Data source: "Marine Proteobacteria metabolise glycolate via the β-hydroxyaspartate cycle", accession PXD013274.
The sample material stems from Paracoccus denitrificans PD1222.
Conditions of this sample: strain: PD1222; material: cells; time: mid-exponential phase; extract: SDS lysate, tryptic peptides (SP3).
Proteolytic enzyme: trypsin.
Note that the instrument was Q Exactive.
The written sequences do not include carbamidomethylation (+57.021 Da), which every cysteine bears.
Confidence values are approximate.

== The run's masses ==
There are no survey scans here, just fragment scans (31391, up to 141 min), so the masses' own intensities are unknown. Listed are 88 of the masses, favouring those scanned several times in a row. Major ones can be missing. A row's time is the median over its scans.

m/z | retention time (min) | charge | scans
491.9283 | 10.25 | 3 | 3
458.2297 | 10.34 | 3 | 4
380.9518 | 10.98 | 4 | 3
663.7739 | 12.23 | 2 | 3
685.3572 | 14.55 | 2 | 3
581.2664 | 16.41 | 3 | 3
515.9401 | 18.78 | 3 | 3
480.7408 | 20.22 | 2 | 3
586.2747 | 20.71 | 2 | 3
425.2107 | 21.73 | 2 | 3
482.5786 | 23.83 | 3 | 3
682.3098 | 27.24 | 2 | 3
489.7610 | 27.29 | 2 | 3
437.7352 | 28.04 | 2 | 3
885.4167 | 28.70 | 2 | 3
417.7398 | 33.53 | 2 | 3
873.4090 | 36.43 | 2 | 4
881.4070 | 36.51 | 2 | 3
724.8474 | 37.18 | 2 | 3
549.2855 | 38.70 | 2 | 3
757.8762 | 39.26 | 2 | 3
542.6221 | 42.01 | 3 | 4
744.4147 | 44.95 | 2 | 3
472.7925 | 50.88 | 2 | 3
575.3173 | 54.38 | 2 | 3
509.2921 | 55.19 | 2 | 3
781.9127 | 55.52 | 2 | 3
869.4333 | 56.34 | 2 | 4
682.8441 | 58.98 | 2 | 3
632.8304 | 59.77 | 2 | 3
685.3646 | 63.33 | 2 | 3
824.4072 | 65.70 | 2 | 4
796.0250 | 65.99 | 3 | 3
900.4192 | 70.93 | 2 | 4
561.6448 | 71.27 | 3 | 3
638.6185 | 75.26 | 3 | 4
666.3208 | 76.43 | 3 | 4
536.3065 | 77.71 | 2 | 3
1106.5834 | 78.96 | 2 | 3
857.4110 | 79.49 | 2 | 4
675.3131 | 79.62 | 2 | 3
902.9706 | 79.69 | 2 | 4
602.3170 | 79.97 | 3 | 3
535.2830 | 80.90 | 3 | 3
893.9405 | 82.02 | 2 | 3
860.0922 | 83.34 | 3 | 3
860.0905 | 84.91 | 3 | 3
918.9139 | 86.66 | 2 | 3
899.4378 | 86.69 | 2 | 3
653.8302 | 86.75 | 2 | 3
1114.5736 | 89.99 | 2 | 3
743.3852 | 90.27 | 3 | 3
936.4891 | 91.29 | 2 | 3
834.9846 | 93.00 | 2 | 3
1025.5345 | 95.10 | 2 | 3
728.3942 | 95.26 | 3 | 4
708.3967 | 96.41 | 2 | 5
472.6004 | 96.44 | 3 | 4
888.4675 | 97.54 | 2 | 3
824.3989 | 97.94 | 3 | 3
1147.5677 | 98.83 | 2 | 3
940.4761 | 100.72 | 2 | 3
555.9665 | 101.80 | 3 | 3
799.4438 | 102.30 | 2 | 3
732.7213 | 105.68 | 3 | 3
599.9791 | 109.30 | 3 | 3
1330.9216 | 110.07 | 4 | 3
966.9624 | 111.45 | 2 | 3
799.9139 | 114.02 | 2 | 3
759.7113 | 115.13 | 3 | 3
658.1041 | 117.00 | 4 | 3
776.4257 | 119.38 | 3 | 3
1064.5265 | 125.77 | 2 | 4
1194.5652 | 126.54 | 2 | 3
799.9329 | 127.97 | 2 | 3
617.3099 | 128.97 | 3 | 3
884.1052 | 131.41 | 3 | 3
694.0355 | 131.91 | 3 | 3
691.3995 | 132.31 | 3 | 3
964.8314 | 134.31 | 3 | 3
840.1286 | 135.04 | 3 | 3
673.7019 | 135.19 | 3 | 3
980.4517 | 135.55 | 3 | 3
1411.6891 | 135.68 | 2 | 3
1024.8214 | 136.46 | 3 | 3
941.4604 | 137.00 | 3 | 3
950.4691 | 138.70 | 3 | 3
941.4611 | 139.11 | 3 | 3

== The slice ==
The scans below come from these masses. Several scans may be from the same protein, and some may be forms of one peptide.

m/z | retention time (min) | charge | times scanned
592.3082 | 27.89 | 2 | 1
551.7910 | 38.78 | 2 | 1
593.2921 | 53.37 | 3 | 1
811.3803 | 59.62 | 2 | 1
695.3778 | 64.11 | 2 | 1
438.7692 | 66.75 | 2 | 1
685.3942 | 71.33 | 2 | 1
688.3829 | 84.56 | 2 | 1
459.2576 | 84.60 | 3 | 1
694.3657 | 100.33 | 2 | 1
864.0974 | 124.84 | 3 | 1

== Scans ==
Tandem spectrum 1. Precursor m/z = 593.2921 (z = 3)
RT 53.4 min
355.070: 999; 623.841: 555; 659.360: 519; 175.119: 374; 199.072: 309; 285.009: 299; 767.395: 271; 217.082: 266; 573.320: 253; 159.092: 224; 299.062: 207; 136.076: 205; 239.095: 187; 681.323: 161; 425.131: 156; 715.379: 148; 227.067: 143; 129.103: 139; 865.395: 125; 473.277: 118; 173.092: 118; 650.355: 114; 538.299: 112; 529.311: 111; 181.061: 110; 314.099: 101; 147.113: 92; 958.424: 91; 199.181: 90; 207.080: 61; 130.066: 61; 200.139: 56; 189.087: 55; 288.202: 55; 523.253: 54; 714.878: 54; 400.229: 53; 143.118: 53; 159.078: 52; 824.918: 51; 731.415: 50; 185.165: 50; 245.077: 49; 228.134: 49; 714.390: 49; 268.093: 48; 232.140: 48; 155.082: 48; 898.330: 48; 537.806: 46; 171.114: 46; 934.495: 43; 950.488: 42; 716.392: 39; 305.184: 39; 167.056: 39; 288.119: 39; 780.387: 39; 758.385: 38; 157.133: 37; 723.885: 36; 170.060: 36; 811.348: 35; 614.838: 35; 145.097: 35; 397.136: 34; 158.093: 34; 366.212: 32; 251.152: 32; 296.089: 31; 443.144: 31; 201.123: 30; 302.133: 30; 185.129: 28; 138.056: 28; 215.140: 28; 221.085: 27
Ranking:
#1 EDSEATAETLSAELRR (0.99)
Protein: AMP-dependent synthetase and ligase (Pden_3230, A1B717)
Fragment matches: 158.093 is y1-NH3; 175.119 is y1; 217.082 is a2; 227.067 is b2-H2O; 245.077 is b2; 288.119 is internal SEA; 302.133 is internal EAT; 314.099 is b3-H2O; 366.212 is y6(2+); 443.144 is b4-H2O; 473.277 is y8(2+); 573.320 is y10(2+); 614.838 is y11-H2O(2+); 623.841 is y11(2+); 650.355 is y12-H2O(2+); 659.360 is y12(2+); 714.390 is y6-NH3; 714.878 is y13-H2O(2+); 723.885 is y13(2+); 731.415 is y6; 758.385 is y14-H2O(2+); 767.395 is y14(2+); 824.918 is y15(2+)

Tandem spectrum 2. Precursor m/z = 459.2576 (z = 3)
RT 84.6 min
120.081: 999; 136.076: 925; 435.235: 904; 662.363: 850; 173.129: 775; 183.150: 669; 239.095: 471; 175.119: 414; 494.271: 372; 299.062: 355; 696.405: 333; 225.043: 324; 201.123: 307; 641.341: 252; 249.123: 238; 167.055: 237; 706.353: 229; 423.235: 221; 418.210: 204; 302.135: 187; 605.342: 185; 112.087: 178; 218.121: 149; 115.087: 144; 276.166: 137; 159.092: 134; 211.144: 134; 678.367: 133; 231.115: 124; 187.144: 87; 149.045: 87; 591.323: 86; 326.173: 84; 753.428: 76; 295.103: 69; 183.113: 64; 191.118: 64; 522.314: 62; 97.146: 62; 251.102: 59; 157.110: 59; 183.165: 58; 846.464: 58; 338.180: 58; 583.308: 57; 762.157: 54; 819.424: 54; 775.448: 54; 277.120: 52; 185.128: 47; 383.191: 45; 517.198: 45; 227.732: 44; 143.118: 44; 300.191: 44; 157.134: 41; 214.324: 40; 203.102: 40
Ranking:
#1 SIVTEAIGGIPYR (0.99)
Protein: AMP-dependent synthetase and ligase (Pden_3230, A1B717)
Fragment matches: 112.087 is imm. R-NH3; 136.076 is imm. Y; 157.110 is y1-H2O; 157.134 is internal AI-CO; 173.129 is a2; 175.119 is y1; 183.113 is b2-H2O; 183.150 is internal IP-CO; 185.128 is internal AI; 201.123 is b2; 211.144 is internal IP; 218.121 is y3(2+); 300.191 is b3; 302.135 is internal TEA; 338.180 is y2; 418.210 is y3-NH3; 435.235 is y3; 583.308 is b6-H2O; 605.342 is y5; 662.363 is y6; 775.448 is y7

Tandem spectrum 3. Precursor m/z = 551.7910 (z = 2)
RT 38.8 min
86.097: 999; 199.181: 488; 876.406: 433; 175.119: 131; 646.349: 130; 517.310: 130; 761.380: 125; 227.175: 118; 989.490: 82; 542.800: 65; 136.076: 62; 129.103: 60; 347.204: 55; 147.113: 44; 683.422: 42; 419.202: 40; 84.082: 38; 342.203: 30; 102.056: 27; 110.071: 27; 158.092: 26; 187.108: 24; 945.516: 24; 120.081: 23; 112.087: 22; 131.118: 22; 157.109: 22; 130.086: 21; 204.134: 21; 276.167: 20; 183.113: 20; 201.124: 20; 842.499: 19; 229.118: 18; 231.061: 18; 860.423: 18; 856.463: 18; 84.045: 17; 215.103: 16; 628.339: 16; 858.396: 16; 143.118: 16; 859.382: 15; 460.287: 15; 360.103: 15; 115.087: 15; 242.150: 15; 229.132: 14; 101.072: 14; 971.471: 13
Ranking:
#1 LLDDEGIATR (0.99)
Protein: AMP-dependent synthetase and ligase (Pden_3230, A1B717)
Fragment matches: 84.045 is imm. E-H2O; 86.097 is imm. L/I; 102.056 is imm. E; 112.087 is imm. R-NH3; 157.109 is y1-H2O; 158.092 is y1-NH3; 175.119 is y1; 199.181 is a2; 201.124 is internal LD-CO; 227.175 is b2; 229.118 is internal LD; 231.061 is internal DD; 242.150 is internal GIA; 276.167 is y2; 342.203 is b3; 347.204 is y3; 360.103 is internal DDE; 460.287 is y4; 517.310 is y5; 628.339 is y6-H2O; 646.349 is y6; 761.380 is y7; 858.396 is y8-H2O; 859.382 is y8-NH3; 876.406 is y8; 971.471 is y9-H2O; 989.490 is y9

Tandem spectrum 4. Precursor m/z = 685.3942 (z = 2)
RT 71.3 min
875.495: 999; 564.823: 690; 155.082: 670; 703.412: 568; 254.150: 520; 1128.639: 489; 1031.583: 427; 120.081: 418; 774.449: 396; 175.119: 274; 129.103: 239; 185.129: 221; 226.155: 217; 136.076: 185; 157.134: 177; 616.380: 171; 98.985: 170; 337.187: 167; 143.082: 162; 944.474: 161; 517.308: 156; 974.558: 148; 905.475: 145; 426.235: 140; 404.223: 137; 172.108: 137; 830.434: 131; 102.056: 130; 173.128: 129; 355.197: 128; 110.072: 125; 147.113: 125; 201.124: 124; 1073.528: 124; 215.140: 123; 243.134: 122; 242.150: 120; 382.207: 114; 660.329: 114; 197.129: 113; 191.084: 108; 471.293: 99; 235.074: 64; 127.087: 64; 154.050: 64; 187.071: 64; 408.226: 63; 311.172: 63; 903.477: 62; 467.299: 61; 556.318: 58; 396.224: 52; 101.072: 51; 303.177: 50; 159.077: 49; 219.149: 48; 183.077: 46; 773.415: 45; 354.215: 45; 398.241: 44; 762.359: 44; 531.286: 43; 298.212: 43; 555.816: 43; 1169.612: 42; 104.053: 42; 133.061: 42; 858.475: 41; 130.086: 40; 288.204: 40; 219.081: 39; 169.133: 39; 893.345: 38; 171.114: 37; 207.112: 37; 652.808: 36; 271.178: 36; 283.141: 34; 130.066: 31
Ranking:
#1 AGLPGVTASVLTQR (0.99)
Protein: Transcriptional regulator, HxlR family (Pden_2326, A1B4H3)
Fragment matches: 101.072 is a2; 127.087 is internal PG-CO; 155.082 is internal PG; 159.077 is internal AS; 171.114 is internal GL; 173.128 is internal VT-CO; 175.119 is y1; 197.129 is internal LT-H2O; 201.124 is internal VT; 215.140 is internal LT; 242.150 is b3; 254.150 is internal PGV; 303.177 is y2; 355.197 is internal PGVT; 396.224 is b5; 404.223 is y3; 426.235 is internal PGVTA; 517.308 is y4; 555.816 is y11-H2O(2+); 556.318 is y11-H2O(2+) 13C; 564.823 is y11(2+); 616.380 is y5; 703.412 is y6; 774.449 is y7; 858.475 is y8-NH3; 875.495 is y8; 974.558 is y9; 1031.583 is y10; 1128.639 is y11

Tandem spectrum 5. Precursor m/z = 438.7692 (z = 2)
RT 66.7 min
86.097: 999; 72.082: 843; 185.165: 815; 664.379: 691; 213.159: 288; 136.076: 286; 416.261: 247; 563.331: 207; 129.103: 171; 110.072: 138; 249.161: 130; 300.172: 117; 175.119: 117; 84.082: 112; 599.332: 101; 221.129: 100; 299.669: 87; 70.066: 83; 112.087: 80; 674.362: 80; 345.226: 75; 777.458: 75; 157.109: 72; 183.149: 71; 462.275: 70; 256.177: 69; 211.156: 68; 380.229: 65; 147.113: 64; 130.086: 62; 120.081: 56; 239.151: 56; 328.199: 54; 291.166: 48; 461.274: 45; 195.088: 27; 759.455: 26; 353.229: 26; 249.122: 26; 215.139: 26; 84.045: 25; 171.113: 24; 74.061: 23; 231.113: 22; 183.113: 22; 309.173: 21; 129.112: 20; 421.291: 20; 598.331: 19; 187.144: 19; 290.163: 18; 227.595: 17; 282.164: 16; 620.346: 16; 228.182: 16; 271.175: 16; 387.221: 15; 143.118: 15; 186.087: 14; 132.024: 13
Ranking:
#1 VLTFAGLR (0.99)
Protein: AMP-dependent synthetase and ligase (Pden_3230, A1B717)
Fragment matches: 72.082 is imm. V; 74.061 is imm. T; 86.097 is imm. L/I; 112.087 is imm. R-NH3; 120.081 is imm. F; 129.112 is imm. R; 143.118 is internal GL-CO; 157.109 is y1-H2O; 171.113 is internal GL; 175.119 is y1; 185.165 is a2; 187.144 is internal LT-CO; 213.159 is b2; 215.139 is internal LT; 221.129 is internal TF-CO; 231.113 is internal TF-H2O; 249.122 is internal TF; 271.175 is y2-NH3; 282.164 is y5(2+); 328.199 is y3-NH3; 345.226 is y3; 380.229 is y7-H2O(2+); 416.261 is y4; 461.274 is b4; 563.331 is y5; 664.379 is y6; 759.455 is y7-H2O; 777.458 is y7

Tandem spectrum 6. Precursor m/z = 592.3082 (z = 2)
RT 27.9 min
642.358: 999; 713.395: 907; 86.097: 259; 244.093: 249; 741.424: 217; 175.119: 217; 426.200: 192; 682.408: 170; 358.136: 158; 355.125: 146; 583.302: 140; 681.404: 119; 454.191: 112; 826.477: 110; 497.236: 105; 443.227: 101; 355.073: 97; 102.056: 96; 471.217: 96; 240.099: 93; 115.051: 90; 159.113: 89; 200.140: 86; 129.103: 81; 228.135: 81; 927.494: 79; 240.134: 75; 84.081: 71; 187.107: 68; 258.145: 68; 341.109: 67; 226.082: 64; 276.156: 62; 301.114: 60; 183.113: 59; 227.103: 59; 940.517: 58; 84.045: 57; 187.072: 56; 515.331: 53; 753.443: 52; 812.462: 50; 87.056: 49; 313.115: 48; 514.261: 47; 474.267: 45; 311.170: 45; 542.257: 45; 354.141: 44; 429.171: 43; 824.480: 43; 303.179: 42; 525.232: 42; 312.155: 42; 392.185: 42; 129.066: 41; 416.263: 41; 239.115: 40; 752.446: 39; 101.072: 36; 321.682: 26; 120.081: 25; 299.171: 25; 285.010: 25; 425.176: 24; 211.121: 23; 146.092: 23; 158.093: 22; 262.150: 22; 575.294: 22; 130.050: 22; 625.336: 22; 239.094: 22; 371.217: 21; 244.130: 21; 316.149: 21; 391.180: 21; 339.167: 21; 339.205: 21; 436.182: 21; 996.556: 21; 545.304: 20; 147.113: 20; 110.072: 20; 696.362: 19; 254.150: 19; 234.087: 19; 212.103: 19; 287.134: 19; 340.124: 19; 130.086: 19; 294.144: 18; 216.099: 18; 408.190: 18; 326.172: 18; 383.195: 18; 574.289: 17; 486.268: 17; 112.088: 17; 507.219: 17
Ranking:
#1 GGENIAPAAVER (0.99)
Protein: AMP-dependent synthetase and ligase (Pden_3230, A1B717)
Fragment matches: 84.045 is imm. E-H2O; 86.097 is imm. L/I; 87.056 is a2; 102.056 is imm. E; 112.088 is imm. R-NH3; 115.051 is b2; 158.093 is y1-NH3; 175.119 is y1; 187.072 is internal GE; 200.140 is internal NI-CO; 216.099 is a3; 226.082 is b3-H2O; 228.135 is internal NI; 240.134 is internal APA; 244.093 is b3; 287.134 is y2-NH3; 299.171 is internal NIA; 301.114 is internal GEN; 311.170 is internal APAA; 321.682 is y6(2+); 339.205 is internal PAAV; 340.124 is b4-H2O; 341.109 is b4-NH3; 358.136 is b4; 443.227 is a5; 454.191 is b5-NH3; 471.217 is b5; 474.267 is y4; 514.261 is a6; 525.232 is b6-NH3; 542.257 is b6; 545.304 is y5; 583.302 is p-H2O(2+); 625.336 is y6-NH3; 642.358 is y6; 696.362 is y7-NH3; 713.395 is y7; 826.477 is y8; 940.517 is y9

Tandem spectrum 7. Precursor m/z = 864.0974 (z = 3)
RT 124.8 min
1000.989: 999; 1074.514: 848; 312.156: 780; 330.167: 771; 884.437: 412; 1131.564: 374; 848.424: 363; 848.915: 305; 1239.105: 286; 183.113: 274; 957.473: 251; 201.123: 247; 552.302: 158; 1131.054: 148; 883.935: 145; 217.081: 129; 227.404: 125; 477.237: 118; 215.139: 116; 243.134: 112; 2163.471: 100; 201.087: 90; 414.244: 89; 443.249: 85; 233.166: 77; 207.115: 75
Ranking:
#1 ISELFSFASFWGDRPYVIQGDR (0.90)
Protein: AMP-dependent synthetase and ligase (Pden_3230, A1B717)
Fragment matches: 183.113 is b2-H2O; 201.123 is b2; 215.139 is internal EL-CO; 217.081 is internal SE; 243.134 is internal EL; 312.156 is b3-H2O; 330.167 is b3; 443.249 is b4; 477.237 is internal SELF; 552.302 is y9(2+); 848.424 is y14(2+); 883.935 is y15(2+); 957.473 is y16(2+); 1000.989 is y17(2+); 1074.514 is y18(2+); 1131.054 is y19(2+); 1131.564 is y19(2+) 13C; 1239.105 is y21(2+)

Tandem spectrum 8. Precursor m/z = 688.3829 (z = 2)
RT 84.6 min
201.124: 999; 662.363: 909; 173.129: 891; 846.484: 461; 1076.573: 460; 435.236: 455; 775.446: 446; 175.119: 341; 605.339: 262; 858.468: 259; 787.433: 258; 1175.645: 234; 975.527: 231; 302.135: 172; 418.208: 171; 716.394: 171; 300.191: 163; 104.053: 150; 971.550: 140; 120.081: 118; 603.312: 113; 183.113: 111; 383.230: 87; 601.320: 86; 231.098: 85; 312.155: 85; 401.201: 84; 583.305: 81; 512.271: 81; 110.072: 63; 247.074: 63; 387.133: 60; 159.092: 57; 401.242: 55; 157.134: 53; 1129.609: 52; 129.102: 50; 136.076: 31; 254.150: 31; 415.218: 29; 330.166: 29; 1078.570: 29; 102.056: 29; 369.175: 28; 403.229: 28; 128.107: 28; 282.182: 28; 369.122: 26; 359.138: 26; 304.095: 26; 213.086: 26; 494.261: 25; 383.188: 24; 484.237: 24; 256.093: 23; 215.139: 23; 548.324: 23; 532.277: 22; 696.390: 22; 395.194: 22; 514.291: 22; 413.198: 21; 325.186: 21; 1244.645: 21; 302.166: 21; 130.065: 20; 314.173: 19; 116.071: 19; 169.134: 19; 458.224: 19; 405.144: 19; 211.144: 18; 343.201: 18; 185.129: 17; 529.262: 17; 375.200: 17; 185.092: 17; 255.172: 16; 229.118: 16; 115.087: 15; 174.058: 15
Same neutral mass as scan 2, in a different charge state and at about the same time. The peaks in common include that scan's b2, b3, y1, y3, y5, y6 and y7.
Ranking:
#1 SIVTEAIGGIPYR (0.99)
Protein: AMP-dependent synthetase and ligase (Pden_3230, A1B717)
Fragment matches: 102.056 is imm. E; 136.076 is imm. Y; 157.134 is internal AI-CO; 173.129 is a2; 175.119 is y1; 183.113 is b2-H2O; 185.129 is internal AI; 201.124 is b2; 211.144 is internal IP; 213.086 is internal TE-H2O; 231.098 is internal TE; 282.182 is b3-H2O; 300.191 is b3; 302.135 is internal TEA; 312.155 is internal VTE-H2O; 314.173 is internal EAI; 325.186 is internal GGIP; 330.166 is internal VTE; 383.230 is b4-H2O; 401.201 is internal VTEA; 401.242 is b4; 415.218 is internal TEAI; 418.208 is y3-NH3; 435.236 is y3; 512.271 is b5-H2O; 548.324 is y4; 583.305 is b6-H2O; 601.320 is b6; 605.339 is y5; 662.363 is y6; 696.390 is b7-H2O; 775.446 is y7; 846.484 is y8; 975.527 is y9; 1076.573 is y10; 1175.645 is y11

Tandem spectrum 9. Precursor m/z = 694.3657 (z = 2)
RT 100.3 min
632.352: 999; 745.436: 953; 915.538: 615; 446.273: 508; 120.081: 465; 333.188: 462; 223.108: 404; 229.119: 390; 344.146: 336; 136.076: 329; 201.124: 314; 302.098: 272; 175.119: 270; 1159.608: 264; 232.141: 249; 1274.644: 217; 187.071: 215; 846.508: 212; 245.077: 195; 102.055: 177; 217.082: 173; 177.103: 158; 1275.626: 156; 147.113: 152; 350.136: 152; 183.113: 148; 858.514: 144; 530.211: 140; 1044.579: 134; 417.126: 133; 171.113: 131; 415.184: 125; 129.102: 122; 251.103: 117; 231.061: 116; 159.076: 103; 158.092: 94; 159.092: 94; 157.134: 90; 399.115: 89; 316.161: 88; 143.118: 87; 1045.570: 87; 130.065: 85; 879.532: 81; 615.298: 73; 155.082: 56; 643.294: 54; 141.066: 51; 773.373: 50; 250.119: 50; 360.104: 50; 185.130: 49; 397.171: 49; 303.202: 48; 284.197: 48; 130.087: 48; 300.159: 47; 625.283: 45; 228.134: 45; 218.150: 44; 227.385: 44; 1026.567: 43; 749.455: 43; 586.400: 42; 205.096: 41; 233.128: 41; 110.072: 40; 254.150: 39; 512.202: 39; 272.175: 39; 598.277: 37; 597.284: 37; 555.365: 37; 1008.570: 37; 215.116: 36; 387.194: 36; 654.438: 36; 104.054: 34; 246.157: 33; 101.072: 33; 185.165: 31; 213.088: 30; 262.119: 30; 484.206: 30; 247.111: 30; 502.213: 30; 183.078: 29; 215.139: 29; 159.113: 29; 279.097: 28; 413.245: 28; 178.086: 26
Ranking:
#1 LDDEGLLWITGR (0.99)
Protein: AMP-dependent synthetase and ligase (Pden_3230, A1B717)
Fragment matches: 102.055 is imm. E; 141.066 is internal TG-H2O; 143.118 is internal GL-CO; 158.092 is y1-NH3; 159.076 is internal TG; 159.092 is imm. W; 171.113 is internal GL; 175.119 is y1; 187.071 is internal EG; 201.124 is a2; 215.116 is y2-NH3; 215.139 is internal IT; 217.082 is internal DE-CO; 229.119 is b2; 231.061 is internal DD; 232.141 is y2; 245.077 is internal DE; 284.197 is internal GLL; 302.098 is internal DEG; 316.161 is y3-NH3; 333.188 is y3; 344.146 is b3; 360.104 is internal DDE; 415.184 is internal DEGL; 417.126 is internal DDEG; 446.273 is y4; 502.213 is a5; 512.202 is b5-H2O; 530.211 is b5; 615.298 is a6; 625.283 is b6-H2O; 632.352 is y5; 643.294 is b6; 745.436 is y6; 858.514 is y7; 915.538 is y8; 1026.567 is y9-H2O; 1044.579 is y9; 1159.608 is y10; 1274.644 is y11

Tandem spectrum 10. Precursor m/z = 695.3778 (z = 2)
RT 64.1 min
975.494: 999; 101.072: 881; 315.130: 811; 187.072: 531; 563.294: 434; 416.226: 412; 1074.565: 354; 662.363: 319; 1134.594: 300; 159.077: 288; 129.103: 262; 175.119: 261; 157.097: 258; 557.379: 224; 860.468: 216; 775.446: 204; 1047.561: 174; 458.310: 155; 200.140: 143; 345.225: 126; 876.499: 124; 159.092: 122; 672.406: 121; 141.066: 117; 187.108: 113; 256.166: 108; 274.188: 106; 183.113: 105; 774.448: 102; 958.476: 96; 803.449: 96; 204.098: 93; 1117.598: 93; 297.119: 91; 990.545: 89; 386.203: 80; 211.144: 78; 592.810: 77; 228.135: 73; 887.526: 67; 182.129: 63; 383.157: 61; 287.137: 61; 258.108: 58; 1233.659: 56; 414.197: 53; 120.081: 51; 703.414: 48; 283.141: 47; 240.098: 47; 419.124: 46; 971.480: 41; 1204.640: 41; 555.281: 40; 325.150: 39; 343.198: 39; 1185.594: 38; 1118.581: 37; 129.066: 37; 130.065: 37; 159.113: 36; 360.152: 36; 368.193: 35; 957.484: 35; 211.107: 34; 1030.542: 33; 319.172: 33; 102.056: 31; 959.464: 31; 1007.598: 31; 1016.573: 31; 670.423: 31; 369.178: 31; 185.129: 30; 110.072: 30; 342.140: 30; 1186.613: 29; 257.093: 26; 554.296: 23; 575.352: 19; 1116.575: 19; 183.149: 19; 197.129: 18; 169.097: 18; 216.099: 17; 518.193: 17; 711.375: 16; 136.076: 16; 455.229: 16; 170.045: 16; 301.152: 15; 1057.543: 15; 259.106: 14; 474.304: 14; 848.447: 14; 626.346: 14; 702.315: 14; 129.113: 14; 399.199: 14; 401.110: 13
Ranking:
#1 GVVSGNTLVFPSGR (0.99)
Protein: AMP-dependent synthetase and ligase (Pden_3230, A1B717)
Fragment matches: 120.081 is imm. F; 129.103 is a2; 129.113 is imm. R; 157.097 is b2; 175.119 is y1; 256.166 is b3; 259.106 is internal SGN; 319.172 is y3; 343.198 is b4; 360.152 is internal SGNT; 386.203 is internal GNTL; 399.199 is y4-NH3; 416.226 is y4; 563.294 is y5; 662.363 is y6; 711.375 is b8-NH3; 775.446 is y7; 876.499 is y8; 990.545 is y9; 1030.542 is y10-NH3; 1047.561 is y10; 1116.575 is y11-H2O; 1134.594 is y11; 1233.659 is y12
Looks chimeric with: GEQVDGMDVLAVR, 2+, precursor 694.84. Ions: 187.072 is b2; 274.188 is y2; 315.130 is b3; 345.225 is y3; 414.197 is b4; 458.310 is y4; 557.379 is y5; 672.406 is y6; 803.449 is y7; 860.468 is y8; 975.494 is y9; 1074.565 is y10

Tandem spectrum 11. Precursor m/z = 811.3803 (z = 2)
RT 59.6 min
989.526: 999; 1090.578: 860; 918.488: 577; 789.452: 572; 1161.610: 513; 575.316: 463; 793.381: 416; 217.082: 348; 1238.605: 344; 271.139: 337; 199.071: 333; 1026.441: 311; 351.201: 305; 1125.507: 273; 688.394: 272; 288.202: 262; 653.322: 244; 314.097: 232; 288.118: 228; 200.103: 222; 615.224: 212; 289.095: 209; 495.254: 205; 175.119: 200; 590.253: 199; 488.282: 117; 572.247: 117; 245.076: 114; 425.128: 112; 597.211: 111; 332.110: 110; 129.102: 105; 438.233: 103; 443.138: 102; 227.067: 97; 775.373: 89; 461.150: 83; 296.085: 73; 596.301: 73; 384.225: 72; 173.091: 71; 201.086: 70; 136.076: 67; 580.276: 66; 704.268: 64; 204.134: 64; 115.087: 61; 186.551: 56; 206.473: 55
Compared with scan 1, this peptide measures about 156.11 Da lighter. Shared peaks include that scan's b2 and y1. Moved by the same mass: that scan's y6 to 575.316 (y5 here).
Ranking:
#1 EDSEATAETLSAELR (0.99)
Protein: AMP-dependent synthetase and ligase (Pden_3230, A1B717)
Fragment matches: 173.091 is internal AT; 175.119 is y1; 201.086 is internal EA; 217.082 is a2; 227.067 is b2-H2O; 245.076 is b2; 288.118 is internal SEA; 288.202 is y2; 314.097 is b3-H2O; 332.110 is b3; 443.138 is b4-H2O; 461.150 is b4; 488.282 is y4; 575.316 is y5; 615.224 is b6-H2O; 688.394 is y6; 704.268 is b7; 789.452 is y7; 918.488 is y8; 989.526 is y9; 1090.578 is y10; 1161.610 is y11

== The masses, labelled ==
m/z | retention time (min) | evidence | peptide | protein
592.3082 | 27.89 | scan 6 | GGENIAPAAVER | AMP-dependent synthetase and ligase (A1B717)
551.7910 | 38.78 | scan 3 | LLDDEGIATR | AMP-dependent synthetase and ligase (A1B717)
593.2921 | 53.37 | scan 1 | EDSEATAETLSAELRR | AMP-dependent synthetase and ligase (A1B717)
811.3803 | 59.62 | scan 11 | EDSEATAETLSAELR | AMP-dependent synthetase and ligase (A1B717)
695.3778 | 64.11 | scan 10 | GVVSGNTLVFPSGR | AMP-dependent synthetase and ligase (A1B717)
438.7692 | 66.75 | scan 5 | VLTFAGLR | AMP-dependent synthetase and ligase (A1B717)
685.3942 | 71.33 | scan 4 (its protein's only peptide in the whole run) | AGLPGVTASVLTQR | Transcriptional regulator, HxlR family (A1B4H3) (rests on one peptide)
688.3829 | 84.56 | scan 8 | SIVTEAIGGIPYR | AMP-dependent synthetase and ligase (A1B717)
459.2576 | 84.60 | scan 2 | SIVTEAIGGIPYR | AMP-dependent synthetase and ligase (A1B717)
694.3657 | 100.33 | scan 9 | LDDEGLLWITGR | AMP-dependent synthetase and ligase (A1B717)
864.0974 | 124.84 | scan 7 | ISELFSFASFWGDRPYVIQGDR | AMP-dependent synthetase and ligase (A1B717)

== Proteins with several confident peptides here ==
- Scans 1, 2, 3, 5, 6, 7, 8, 9, 10 and 11: 9 peptides of AMP-dependent synthetase and ligase (Pden_3230, A1B717). These scans cover residues 12-24, 33-62, 238-251, 279-288, 405-416, 424-435 and 468-483 of its 526 residues.